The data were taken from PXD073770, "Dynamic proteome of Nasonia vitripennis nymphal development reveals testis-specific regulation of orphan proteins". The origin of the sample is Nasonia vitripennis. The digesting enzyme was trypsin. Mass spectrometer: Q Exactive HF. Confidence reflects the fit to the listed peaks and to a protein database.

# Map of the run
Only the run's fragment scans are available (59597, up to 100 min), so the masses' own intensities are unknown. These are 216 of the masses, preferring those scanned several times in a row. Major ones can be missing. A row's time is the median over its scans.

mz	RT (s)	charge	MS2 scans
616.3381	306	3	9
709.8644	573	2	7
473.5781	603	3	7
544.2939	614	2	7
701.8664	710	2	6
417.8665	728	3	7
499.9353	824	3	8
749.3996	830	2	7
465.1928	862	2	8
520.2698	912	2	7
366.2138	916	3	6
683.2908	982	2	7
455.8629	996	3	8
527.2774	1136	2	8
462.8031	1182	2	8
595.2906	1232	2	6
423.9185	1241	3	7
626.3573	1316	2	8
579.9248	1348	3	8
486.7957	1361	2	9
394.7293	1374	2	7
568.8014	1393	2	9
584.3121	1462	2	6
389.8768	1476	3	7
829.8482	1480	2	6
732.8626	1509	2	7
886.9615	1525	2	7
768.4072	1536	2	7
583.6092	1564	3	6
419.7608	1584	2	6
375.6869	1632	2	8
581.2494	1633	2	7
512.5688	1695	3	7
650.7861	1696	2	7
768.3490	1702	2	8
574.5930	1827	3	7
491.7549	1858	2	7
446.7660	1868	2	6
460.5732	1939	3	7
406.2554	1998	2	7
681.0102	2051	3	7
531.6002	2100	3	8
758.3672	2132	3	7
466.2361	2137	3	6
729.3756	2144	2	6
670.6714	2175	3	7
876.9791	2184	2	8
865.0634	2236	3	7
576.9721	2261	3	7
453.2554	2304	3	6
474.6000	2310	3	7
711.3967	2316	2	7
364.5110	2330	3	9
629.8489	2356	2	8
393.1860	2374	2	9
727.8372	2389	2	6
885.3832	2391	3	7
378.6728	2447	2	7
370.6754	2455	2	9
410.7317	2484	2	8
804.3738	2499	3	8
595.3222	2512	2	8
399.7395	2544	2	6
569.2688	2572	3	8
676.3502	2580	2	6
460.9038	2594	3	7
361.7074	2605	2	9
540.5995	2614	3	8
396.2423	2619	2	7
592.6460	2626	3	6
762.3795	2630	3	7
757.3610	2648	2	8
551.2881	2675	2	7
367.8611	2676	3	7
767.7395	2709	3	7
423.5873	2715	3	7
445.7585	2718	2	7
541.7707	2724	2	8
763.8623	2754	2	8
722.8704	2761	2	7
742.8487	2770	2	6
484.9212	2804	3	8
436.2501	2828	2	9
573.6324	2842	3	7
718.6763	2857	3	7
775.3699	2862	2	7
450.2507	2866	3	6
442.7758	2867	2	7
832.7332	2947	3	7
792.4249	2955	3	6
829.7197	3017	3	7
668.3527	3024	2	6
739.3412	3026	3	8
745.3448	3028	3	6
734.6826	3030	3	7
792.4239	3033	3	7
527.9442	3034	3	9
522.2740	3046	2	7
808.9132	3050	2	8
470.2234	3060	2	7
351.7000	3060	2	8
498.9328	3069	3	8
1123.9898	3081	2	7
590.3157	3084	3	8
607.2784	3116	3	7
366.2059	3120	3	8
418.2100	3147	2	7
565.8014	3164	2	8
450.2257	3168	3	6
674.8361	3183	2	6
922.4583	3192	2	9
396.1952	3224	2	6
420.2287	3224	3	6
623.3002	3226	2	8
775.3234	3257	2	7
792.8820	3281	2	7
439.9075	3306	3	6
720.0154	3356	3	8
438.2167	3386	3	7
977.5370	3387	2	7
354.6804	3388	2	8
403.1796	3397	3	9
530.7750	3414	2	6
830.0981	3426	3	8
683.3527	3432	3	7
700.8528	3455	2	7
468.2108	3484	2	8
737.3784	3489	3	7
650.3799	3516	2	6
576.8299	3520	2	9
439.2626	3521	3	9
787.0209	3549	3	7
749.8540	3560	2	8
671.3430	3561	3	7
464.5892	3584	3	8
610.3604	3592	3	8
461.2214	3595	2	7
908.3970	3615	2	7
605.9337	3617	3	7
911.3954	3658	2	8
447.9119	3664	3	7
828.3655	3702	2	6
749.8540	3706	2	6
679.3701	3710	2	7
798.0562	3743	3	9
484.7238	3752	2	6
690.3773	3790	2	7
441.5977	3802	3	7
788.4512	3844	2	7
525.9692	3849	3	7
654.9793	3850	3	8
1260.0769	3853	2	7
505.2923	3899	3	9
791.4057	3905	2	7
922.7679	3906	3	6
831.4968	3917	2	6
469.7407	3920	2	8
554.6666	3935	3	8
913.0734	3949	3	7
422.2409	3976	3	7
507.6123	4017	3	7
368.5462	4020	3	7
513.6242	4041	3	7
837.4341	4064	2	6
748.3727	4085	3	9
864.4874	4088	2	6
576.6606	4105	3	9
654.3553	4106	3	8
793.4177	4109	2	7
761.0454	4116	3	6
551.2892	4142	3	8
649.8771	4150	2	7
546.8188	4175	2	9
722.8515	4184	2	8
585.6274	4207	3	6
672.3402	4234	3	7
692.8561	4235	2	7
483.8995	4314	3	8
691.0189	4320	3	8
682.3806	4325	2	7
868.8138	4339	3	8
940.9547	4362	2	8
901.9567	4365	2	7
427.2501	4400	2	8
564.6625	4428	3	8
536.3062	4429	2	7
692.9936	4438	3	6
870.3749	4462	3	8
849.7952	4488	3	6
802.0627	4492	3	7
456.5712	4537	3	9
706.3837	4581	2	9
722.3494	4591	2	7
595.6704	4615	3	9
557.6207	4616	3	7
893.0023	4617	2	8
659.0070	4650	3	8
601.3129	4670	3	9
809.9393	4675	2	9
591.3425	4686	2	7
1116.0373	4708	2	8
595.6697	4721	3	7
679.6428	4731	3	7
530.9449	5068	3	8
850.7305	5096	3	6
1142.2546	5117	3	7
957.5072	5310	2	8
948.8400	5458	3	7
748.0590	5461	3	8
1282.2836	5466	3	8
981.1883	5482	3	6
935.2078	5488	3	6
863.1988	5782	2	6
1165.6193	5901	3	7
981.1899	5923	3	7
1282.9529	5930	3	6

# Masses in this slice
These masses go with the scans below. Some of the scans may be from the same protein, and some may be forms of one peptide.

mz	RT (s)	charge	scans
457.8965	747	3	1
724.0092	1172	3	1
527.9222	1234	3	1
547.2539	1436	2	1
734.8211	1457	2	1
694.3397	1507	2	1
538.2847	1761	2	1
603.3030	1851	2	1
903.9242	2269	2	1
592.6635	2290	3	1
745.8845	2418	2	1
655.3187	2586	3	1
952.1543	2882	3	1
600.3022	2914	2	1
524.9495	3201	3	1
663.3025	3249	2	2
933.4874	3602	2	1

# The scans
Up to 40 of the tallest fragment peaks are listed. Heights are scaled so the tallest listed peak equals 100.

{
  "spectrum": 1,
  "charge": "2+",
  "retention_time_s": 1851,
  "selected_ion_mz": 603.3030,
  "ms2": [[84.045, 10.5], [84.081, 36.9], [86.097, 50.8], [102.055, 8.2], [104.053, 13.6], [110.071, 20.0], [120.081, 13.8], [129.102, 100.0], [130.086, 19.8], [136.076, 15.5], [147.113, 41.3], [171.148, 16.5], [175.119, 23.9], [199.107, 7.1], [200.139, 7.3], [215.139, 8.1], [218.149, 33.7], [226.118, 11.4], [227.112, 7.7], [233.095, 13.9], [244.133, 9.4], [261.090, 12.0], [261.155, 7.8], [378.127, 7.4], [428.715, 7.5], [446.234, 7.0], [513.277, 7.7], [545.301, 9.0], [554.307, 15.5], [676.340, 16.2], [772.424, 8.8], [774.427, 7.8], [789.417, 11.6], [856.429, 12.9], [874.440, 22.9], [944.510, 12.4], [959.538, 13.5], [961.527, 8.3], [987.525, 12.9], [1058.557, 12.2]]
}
Ion assignments: nothing assigned
Sequences that fit: no peptide assigned

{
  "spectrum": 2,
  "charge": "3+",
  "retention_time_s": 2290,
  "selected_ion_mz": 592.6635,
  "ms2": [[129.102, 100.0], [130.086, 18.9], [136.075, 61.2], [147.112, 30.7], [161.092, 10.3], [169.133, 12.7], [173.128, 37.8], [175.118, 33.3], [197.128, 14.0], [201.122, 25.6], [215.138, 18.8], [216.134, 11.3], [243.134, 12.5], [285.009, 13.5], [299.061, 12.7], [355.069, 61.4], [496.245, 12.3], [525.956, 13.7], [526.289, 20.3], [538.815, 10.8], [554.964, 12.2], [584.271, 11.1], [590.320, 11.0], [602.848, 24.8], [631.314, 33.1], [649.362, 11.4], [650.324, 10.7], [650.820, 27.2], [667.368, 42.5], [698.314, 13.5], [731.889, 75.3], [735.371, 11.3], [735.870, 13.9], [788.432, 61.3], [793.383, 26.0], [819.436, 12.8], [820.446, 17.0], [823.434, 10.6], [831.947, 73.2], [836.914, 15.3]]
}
Ion assignments:
mz,ion
175.118,y1
538.815,y9(2+)
602.848,y10(2+)
667.368,y11(2+)
731.889,y12(2+)
788.432,y13(2+)
525.956,y13(3+)
831.947,y14(2+)
554.964,y14(3+)
201.122,b2
823.434,y14-NH3(2+)
173.128,a2
526.289,y13(3+) 13C
Sequences that fit:
  LSLEEQHTVRPPLTR, 0.99
Protein: Uncharacterized protein (A0A7M7G6K7)

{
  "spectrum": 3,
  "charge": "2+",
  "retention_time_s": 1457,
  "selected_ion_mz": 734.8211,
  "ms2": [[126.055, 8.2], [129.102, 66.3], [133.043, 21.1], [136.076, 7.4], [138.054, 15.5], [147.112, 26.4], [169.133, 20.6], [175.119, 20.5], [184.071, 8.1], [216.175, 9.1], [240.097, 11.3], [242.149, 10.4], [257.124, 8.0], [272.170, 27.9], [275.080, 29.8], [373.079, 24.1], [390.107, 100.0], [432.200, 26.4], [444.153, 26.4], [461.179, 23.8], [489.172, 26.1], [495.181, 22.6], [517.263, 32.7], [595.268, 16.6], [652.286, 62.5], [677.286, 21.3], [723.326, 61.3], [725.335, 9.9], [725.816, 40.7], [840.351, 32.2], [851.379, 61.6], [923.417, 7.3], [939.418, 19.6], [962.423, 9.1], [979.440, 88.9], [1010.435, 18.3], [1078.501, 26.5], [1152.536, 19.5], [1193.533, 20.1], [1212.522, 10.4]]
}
Ion assignments:
mz,ion
147.112,y1
517.263,y5
677.286,y6
840.351,y7
939.418,y8
1212.522,y11
257.124,b3
129.102,y1-H2O
240.097,b3-NH3
725.816,precursor-H2O(2+)
133.043,imm(C(cam))
136.076,imm(Y)
Sequences that fit:
  QGAGSEVYC[+57.0215]PSGEK, 0.90
Protein: Uncharacterized protein (A0A7M7G6K7)

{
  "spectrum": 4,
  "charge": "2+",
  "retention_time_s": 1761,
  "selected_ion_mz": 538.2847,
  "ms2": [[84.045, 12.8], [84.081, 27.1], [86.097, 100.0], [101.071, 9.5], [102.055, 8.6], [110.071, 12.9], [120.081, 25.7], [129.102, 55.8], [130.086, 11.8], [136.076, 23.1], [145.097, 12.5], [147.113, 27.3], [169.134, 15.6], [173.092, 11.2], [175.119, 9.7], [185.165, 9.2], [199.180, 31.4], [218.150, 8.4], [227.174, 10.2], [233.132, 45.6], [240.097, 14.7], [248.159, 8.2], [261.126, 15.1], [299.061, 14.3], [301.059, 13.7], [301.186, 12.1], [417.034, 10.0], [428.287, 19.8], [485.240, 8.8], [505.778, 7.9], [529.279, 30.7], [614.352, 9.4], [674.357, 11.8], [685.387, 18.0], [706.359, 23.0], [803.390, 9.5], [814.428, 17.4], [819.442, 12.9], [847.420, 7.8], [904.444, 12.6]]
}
Ion assignments:
mz,ion
147.113,y1
248.159,y2
706.359,y6
819.442,y7
129.102,y1-H2O
130.086,y1-NH3
240.097,b2-NH3
101.071,a1
529.279,precursor-H2O(2+)
84.045,imm(E-H2O)
84.081,imm(K-NH3)
86.097,imm(L/I)
102.055,imm(E)
Sequences that fit:
  QQISEELTK, 0.90
Protein: non-specific serine/threonine protein kinase (A0A7M7QUU9)

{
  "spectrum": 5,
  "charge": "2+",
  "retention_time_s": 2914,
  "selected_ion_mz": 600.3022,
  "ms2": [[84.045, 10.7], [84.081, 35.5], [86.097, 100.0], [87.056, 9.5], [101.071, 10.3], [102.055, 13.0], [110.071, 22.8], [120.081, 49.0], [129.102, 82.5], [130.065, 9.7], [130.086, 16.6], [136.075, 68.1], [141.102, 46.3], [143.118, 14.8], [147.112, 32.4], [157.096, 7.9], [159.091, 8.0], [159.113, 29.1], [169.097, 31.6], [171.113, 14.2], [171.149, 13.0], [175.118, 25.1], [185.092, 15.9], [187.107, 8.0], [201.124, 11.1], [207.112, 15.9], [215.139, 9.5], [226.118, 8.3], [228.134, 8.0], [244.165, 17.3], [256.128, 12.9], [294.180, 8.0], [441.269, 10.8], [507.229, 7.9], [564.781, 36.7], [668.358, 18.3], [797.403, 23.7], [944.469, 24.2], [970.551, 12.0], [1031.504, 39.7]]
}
Ion assignments:
mz,ion
147.112,y1
294.180,y2
668.358,y6
797.403,y7
944.469,y8
1031.504,y9
564.781,y10(2+)
169.097,b2
256.128,b3
129.102,y1-H2O
130.086,y1-NH3
141.102,a2
228.134,a3
84.045,imm(E-H2O)
84.081,imm(K-NH3)
102.055,imm(E)
120.081,imm(F)
Sequences that fit:
  APSFETATTFK, 0.99
Protein: Uncharacterized protein (A0A7M7G6K7)

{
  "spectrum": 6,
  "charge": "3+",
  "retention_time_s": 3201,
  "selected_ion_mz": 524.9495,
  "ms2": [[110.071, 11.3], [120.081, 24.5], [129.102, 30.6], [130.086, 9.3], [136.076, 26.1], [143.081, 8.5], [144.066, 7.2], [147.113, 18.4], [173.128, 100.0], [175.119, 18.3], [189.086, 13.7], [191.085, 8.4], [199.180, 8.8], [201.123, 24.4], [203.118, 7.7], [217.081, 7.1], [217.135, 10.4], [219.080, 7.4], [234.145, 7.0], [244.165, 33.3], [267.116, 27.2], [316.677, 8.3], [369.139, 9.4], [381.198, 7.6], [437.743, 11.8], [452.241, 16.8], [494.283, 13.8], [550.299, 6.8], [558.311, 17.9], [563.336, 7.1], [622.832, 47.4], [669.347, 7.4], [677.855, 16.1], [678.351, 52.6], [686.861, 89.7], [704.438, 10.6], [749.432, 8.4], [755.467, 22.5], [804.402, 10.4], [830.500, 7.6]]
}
Ion assignments:
mz,ion
175.119,y1
316.677,y5(2+)
381.198,y6(2+)
437.743,y7(2+)
494.283,y8(2+)
558.311,y9(2+)
622.832,y10(2+)
686.861,y11(2+)
201.123,b2
677.855,y11-H2O(2+)
678.351,y11-NH3(2+)
173.128,a2
Sequences that fit:
  SLQEQLLEAETRR, 0.99
Protein: non-specific serine/threonine protein kinase (A0A7M7QUU9)

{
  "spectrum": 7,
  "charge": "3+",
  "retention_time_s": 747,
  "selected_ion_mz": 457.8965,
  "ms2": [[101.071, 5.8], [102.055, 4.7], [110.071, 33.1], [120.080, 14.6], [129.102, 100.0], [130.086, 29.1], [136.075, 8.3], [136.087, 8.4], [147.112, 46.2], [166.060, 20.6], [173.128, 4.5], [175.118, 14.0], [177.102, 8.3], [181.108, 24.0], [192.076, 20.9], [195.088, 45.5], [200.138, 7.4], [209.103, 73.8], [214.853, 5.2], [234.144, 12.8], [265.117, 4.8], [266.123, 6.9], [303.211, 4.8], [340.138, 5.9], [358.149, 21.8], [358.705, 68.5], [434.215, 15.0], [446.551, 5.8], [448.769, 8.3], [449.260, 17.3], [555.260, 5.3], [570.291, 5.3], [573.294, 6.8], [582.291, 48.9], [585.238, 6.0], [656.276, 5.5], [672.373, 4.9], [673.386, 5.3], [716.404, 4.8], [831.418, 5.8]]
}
Ion assignments:
mz,ion
147.112,y1
234.144,y2
716.404,y7
358.705,y7(2+)
582.291,y11(2+)
434.215,y12(3+)
209.103,b2
266.123,b3
656.276,b6
129.102,y1-H2O
130.086,y1-NH3
181.108,a2
195.088,int. HG
101.071,imm(Q)
110.071,imm(H)
120.080,imm(F)
Sequences that fit:
  AHGFQDARPSASK, 0.99
Protein: Uncharacterized protein (A0A7M7G6K7)

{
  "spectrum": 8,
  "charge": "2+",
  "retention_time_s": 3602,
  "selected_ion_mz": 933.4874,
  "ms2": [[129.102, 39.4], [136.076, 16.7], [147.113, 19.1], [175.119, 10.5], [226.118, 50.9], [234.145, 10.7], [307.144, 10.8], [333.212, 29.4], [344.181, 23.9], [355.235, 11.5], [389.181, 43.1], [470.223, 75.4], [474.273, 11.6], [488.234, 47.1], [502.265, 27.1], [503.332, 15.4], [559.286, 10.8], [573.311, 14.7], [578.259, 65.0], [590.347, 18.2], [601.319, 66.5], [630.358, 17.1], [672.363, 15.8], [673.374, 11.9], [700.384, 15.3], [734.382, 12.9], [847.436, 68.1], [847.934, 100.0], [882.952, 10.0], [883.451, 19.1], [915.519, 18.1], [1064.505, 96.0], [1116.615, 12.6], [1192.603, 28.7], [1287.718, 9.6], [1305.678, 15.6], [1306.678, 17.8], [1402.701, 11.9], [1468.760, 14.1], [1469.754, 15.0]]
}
Ion assignments: nothing assigned
Sequences that fit: unidentified

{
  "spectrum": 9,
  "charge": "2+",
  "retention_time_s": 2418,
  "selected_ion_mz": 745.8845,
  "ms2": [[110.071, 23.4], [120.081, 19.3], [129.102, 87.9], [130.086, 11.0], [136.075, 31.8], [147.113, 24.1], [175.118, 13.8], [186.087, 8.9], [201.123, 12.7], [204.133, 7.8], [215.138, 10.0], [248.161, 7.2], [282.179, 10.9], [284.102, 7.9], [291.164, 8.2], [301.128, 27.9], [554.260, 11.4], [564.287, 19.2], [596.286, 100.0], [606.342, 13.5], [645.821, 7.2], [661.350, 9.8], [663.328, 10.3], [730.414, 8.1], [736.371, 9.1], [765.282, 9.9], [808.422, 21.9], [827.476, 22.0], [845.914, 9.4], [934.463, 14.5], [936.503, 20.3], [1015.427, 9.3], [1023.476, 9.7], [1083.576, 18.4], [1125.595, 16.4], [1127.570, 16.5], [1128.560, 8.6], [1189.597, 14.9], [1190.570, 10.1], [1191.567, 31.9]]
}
Ion assignments:
mz,ion
147.113,y1
248.161,y2
663.328,y6
1023.476,y9
1191.567,y11
596.286,y11(2+)
645.821,y12(2+)
201.123,b2
129.102,y1-H2O
130.086,y1-NH3
1127.570,y11-CH4SO
564.287,y11-CH4SO(2+)
282.179,b3-H2O
Sequences that fit:
  LSVPAM[+15.9949]NVNDSVTK, 0.90
Protein: Adenosylhomocysteinase (A0A7M7H6N2)

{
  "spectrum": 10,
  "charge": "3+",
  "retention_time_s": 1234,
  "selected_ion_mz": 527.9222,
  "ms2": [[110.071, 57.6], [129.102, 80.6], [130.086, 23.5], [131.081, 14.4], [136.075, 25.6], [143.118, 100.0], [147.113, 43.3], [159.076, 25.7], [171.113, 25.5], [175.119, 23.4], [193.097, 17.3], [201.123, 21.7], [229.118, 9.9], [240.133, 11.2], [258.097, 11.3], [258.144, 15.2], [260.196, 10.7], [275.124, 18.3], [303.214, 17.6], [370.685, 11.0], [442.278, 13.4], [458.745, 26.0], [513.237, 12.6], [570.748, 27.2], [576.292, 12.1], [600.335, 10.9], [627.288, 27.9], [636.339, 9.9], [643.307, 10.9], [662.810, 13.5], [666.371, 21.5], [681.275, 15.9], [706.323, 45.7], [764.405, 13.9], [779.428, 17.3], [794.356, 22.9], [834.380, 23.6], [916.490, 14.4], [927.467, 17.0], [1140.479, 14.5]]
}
Ion assignments:
mz,ion
175.119,y1
303.214,y2
666.371,y5
513.237,y8(2+)
570.748,y9(2+)
627.288,y10(2+)
662.810,y11(2+)
706.323,y12(2+)
171.113,b2
258.144,b3
240.133,b3-H2O
143.118,a2
131.081,int. SA-CO
159.076,int. SA
201.123,int. IS
229.118,int. ID
110.071,imm(H)
Sequences that fit:
  GISAIDEDDHPEKR, 0.99
Protein: Uncharacterized protein (A0A7M7G6K7)
Probably co-isolated: HHNYELIK (2+), giving y1 147.113, y2 260.196, b2 275.124, b5 681.275, y6 779.428, b6 794.356, y7 916.490

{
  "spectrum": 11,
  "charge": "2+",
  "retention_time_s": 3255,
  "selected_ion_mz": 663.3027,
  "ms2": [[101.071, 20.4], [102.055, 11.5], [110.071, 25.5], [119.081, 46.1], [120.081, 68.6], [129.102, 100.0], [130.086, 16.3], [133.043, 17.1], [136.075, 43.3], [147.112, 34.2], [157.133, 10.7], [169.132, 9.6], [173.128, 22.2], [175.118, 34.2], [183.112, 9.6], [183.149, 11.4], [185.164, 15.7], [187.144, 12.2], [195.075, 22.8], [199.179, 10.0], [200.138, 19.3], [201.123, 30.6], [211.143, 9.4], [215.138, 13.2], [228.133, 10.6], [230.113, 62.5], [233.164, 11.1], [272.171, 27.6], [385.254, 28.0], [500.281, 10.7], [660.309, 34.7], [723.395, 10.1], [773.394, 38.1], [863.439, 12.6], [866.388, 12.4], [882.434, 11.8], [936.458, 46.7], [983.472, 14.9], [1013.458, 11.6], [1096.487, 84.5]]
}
Ion assignments:
mz,ion
175.118,y1
272.171,y2
385.254,y3
500.281,y4
660.309,y5
773.394,y6
936.458,y7
1096.487,y8
230.113,b2
101.071,imm(Q)
133.043,imm(C(cam))
136.075,imm(Y)
Sequences that fit:
  TQC[+57.0215]YLC[+57.0215]DLPR, 0.99
Protein: Uncharacterized protein (A0A7M7G6K7)

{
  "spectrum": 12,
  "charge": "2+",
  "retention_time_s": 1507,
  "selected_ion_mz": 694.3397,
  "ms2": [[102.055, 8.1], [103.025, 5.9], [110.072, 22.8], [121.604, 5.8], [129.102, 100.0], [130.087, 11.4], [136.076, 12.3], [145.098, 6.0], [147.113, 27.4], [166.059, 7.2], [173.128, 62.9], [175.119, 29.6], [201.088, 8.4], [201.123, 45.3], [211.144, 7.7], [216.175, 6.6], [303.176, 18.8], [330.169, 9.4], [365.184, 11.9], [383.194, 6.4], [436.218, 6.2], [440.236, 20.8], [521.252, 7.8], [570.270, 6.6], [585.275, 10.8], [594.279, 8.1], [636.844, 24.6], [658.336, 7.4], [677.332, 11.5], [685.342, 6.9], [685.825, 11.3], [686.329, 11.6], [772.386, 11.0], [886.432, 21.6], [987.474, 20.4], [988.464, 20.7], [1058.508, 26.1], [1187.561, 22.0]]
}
Ion assignments:
mz,ion
175.119,y1
303.176,y3
440.236,y4
658.336,y6
772.386,y7
886.432,y8
987.474,y9
1058.508,y10
1187.561,y11
594.279,y11(2+)
201.123,b2
330.169,b3
570.270,y5-NH3
521.252,y10-NH3(2+)
585.275,y11-H2O(2+)
383.194,b4-H2O
173.128,a2
685.342,precursor-H2O(2+)
685.825,precursor-NH3(2+)
201.088,int. EA
102.055,imm(E)
110.072,imm(H)
686.329,precursor-NH3(2+) 13C
Sequences that fit:
  SLEATNNAFHGAR, 0.99
Protein: Adenosylhomocysteinase (A0A7M7H6N2)

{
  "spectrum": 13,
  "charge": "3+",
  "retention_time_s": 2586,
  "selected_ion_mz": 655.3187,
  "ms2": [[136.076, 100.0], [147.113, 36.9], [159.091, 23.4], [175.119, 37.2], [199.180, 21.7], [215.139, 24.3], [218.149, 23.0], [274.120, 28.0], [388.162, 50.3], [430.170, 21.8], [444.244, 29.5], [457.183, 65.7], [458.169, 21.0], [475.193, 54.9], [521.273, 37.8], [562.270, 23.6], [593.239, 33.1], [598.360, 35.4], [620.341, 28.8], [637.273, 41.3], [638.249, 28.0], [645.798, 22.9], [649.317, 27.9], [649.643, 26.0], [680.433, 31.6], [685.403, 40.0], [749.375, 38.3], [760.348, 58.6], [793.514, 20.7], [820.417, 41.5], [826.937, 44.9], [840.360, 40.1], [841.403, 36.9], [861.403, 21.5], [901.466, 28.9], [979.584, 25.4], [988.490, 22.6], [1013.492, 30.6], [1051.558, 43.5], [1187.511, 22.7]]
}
Ion assignments:
mz,ion
175.119,y1
620.341,y5
749.375,y6
820.417,y7
861.403,y15(2+)
1013.492,b9
215.139,a2
649.317,precursor-H2O(3+)
649.643,precursor-NH3(3+)
Sequences that fit:
  ELEGRVEEAMAETSKER, 0.90
Protein: non-specific serine/threonine protein kinase (A0A7M7QUU9)

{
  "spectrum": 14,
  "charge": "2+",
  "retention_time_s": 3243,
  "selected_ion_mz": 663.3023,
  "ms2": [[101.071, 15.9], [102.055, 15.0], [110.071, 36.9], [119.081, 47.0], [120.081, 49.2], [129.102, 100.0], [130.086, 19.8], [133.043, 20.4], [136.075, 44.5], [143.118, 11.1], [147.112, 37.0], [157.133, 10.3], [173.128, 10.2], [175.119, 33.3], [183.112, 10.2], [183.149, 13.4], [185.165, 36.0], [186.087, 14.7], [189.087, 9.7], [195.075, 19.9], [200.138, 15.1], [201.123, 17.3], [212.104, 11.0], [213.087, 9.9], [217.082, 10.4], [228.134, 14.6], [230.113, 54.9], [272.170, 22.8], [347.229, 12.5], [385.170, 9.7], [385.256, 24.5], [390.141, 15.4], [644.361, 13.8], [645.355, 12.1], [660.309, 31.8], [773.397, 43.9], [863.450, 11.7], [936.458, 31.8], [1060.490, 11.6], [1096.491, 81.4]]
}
The same precursor as scan 11 and at about the same time. Recurring here: scan 11's b2, y1, y2, y3, y5, y6, y7 and y8.
Ion assignments:
mz,ion
175.119,y1
272.170,y2
385.256,y3
660.309,y5
773.397,y6
936.458,y7
1096.491,y8
230.113,b2
390.141,b3
212.104,b2-H2O
213.087,b2-NH3
101.071,imm(Q)
133.043,imm(C(cam))
136.075,imm(Y)
Sequences that fit:
  TQC[+57.0215]YLC[+57.0215]DLPR, 0.99
Protein: Uncharacterized protein (A0A7M7G6K7)

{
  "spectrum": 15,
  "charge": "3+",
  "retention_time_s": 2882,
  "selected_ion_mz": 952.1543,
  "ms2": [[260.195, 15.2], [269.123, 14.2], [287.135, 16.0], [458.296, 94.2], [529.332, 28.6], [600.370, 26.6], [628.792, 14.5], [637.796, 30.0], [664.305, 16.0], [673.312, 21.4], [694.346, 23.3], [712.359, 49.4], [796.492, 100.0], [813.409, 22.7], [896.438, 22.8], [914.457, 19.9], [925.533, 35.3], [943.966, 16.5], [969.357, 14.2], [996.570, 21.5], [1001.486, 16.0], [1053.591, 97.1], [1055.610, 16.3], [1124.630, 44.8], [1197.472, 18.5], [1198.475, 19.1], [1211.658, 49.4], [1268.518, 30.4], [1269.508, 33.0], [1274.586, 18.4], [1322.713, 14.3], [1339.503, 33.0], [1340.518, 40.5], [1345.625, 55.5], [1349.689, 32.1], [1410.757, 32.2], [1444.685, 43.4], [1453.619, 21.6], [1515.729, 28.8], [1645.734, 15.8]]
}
Ion assignments:
mz,ion
260.195,y2
458.296,y4
529.332,y5
600.370,y6
796.492,y8
925.533,y9
996.570,y10
1053.591,y11
1124.630,y12
1211.658,y13
1410.757,y15
712.359,b7
813.409,b8
914.457,b9
1001.486,b10
1274.586,b13
637.796,b13(2+)
1345.625,b14
673.312,b14(2+)
1444.685,b15
1515.729,b16
694.346,b7-H2O
896.438,b9-H2O
628.792,b13-H2O(2+)
664.305,b14-H2O(2+)
269.123,int. AQS-H2O
287.135,int. AQS
Sequences that fit:
  HVSSTTVTTSSEGAVAQSAGAEPVAAPTLK, 0.99
Protein: Uncharacterized protein (A0A7M7G6K7)

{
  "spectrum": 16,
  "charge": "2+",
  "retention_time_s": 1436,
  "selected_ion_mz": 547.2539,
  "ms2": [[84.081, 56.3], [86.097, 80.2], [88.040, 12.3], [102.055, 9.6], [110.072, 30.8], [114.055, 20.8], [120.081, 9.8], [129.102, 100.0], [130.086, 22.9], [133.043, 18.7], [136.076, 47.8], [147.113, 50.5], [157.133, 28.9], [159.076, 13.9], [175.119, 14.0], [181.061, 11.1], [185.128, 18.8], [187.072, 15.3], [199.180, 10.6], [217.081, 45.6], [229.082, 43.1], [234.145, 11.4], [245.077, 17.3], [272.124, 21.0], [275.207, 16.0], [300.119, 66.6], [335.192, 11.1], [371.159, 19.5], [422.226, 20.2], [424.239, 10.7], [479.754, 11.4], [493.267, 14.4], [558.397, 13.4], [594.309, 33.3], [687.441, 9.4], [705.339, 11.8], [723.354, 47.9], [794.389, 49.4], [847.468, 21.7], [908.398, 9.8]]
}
Ion assignments:
mz,ion
147.113,y1
234.145,y2
335.192,y3
422.226,y4
493.267,y5
594.309,y6
723.354,y7
794.389,y8
114.055,b1
229.082,b2
300.119,b3
371.159,b4
129.102,y1-H2O
130.086,y1-NH3
705.339,y7-H2O
272.124,a3
159.076,int. AS
187.072,int. DA
84.081,imm(K-NH3)
88.040,imm(D)
102.055,imm(E)
Sequences that fit:
  [+42.0106]-ADAAETASTSK, 0.99
Protein: Adenosylhomocysteinase (A0A7M7H6N2)

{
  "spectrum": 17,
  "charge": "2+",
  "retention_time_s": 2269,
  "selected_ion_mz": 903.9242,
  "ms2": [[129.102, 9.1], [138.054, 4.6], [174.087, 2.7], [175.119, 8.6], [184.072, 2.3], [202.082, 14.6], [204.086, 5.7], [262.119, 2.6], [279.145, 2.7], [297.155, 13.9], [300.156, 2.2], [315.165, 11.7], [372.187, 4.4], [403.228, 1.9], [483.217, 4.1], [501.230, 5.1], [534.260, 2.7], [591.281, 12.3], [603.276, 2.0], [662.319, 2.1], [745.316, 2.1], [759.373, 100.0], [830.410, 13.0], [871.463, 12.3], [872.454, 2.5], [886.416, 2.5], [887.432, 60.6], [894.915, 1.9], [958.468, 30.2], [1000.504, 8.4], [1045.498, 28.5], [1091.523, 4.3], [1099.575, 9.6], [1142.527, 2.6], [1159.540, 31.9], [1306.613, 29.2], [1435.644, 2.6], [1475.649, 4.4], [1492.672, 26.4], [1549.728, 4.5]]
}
Ion assignments:
mz,ion
175.119,y1
534.260,y6
591.281,y7
662.319,y8
759.373,y9
830.410,y10
887.432,y11
958.468,y12
1045.498,y13
1159.540,y14
1306.613,y15
1435.644,y16
1492.672,y17
202.082,b2
315.165,b3
372.187,b4
501.230,b5
1475.649,y17-NH3
184.072,b2-H2O
297.155,b3-H2O
483.217,b5-H2O
745.316,b7-NH3
174.087,a2
894.915,precursor-H2O(2+)
262.119,int. FN
300.156,int. IGE
Sequences that fit:
  NSIGEFNSAGAPAGGGSSAR, 0.99
Protein: Uncharacterized protein (A0A7M7G6K7)

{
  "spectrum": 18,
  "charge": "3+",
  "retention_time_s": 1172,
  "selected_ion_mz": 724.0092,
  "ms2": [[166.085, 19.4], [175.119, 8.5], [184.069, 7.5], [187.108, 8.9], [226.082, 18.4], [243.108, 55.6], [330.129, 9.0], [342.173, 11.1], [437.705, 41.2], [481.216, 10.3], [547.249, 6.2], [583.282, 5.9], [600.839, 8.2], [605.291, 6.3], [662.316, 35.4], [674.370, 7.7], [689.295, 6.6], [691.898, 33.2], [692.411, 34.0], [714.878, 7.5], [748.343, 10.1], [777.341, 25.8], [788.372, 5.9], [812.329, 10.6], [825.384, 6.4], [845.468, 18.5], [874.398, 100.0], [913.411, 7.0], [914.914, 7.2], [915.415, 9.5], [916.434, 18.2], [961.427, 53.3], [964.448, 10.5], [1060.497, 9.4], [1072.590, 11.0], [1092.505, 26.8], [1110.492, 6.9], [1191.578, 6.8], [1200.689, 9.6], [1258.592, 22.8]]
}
Ion assignments:
mz,ion
175.119,y1
662.316,y6
777.341,y7
874.398,y8
437.705,y8(2+)
961.427,y9
481.216,y9(2+)
1060.497,y10
1258.592,y12
914.914,y18(2+)
964.448,y19(2+)
243.108,b2
342.173,b3
825.384,b8
1110.492,b11
605.291,b12(2+)
226.082,b2-NH3
1092.505,b11-H2O
547.249,b11-NH3(2+)
1191.578,b12-H2O
187.108,int. VS
915.415,y18(2+) 13C
Sequences that fit:
  NQVSASHTSPTVSPDSNNATR, 0.99
Protein: non-specific serine/threonine protein kinase (A0A7M7QUU9)

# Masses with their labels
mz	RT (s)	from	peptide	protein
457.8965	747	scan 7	AHGFQDARPSASK	Uncharacterized protein (A0A7M7G6K7)
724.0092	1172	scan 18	NQVSASHTSPTVSPDSNNATR	non-specific serine/threonine protein kinase (A0A7M7QUU9)
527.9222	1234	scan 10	GISAIDEDDHPEKR	Uncharacterized protein (A0A7M7G6K7)
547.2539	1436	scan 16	[+42.0106]-ADAAETASTSK	Adenosylhomocysteinase (A0A7M7H6N2)
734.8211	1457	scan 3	QGAGSEVYC[+57.0215]PSGEK	Uncharacterized protein (A0A7M7G6K7)
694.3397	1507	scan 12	SLEATNNAFHGAR	Adenosylhomocysteinase (A0A7M7H6N2)
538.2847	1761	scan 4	QQISEELTK	non-specific serine/threonine protein kinase (A0A7M7QUU9)
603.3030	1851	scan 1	unassigned	-
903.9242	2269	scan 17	NSIGEFNSAGAPAGGGSSAR	Uncharacterized protein (A0A7M7G6K7)
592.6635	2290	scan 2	LSLEEQHTVRPPLTR	Uncharacterized protein (A0A7M7G6K7)
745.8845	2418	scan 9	LSVPAM[+15.9949]NVNDSVTK	Adenosylhomocysteinase (A0A7M7H6N2)
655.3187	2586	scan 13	ELEGRVEEAMAETSKER	non-specific serine/threonine protein kinase (A0A7M7QUU9)
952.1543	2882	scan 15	HVSSTTVTTSSEGAVAQSAGAEPVAAPTLK	Uncharacterized protein (A0A7M7G6K7)
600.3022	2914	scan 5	APSFETATTFK	Uncharacterized protein (A0A7M7G6K7)
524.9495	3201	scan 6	SLQEQLLEAETRR	non-specific serine/threonine protein kinase (A0A7M7QUU9)
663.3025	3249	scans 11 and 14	TQC[+57.0215]YLC[+57.0215]DLPR	Uncharacterized protein (A0A7M7G6K7)
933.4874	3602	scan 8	unassigned	-

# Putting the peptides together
- Scans 2, 3, 5, 7, 10, 11, 14, 15 and 17: 8 peptides of Uncharacterized protein (A0A7M7G6K7). These scans cover residues 6-15, 54-66, 121-140, 210-238, 263-273, 407-436 and 472-485 of its 523 residues.
- Scans 4, 6, 13 and 18: 4 peptides of non-specific serine/threonine protein kinase (A0A7M7QUU9). These scans cover residues 489-509, 649-665, 736-748 and 919-927 of its 1797 residues.
- Scans 9, 12 and 16: 3 peptides of Adenosylhomocysteinase (A0A7M7H6N2). These scans cover residues 2-12, 36-48 and 274-287 of its 533 residues.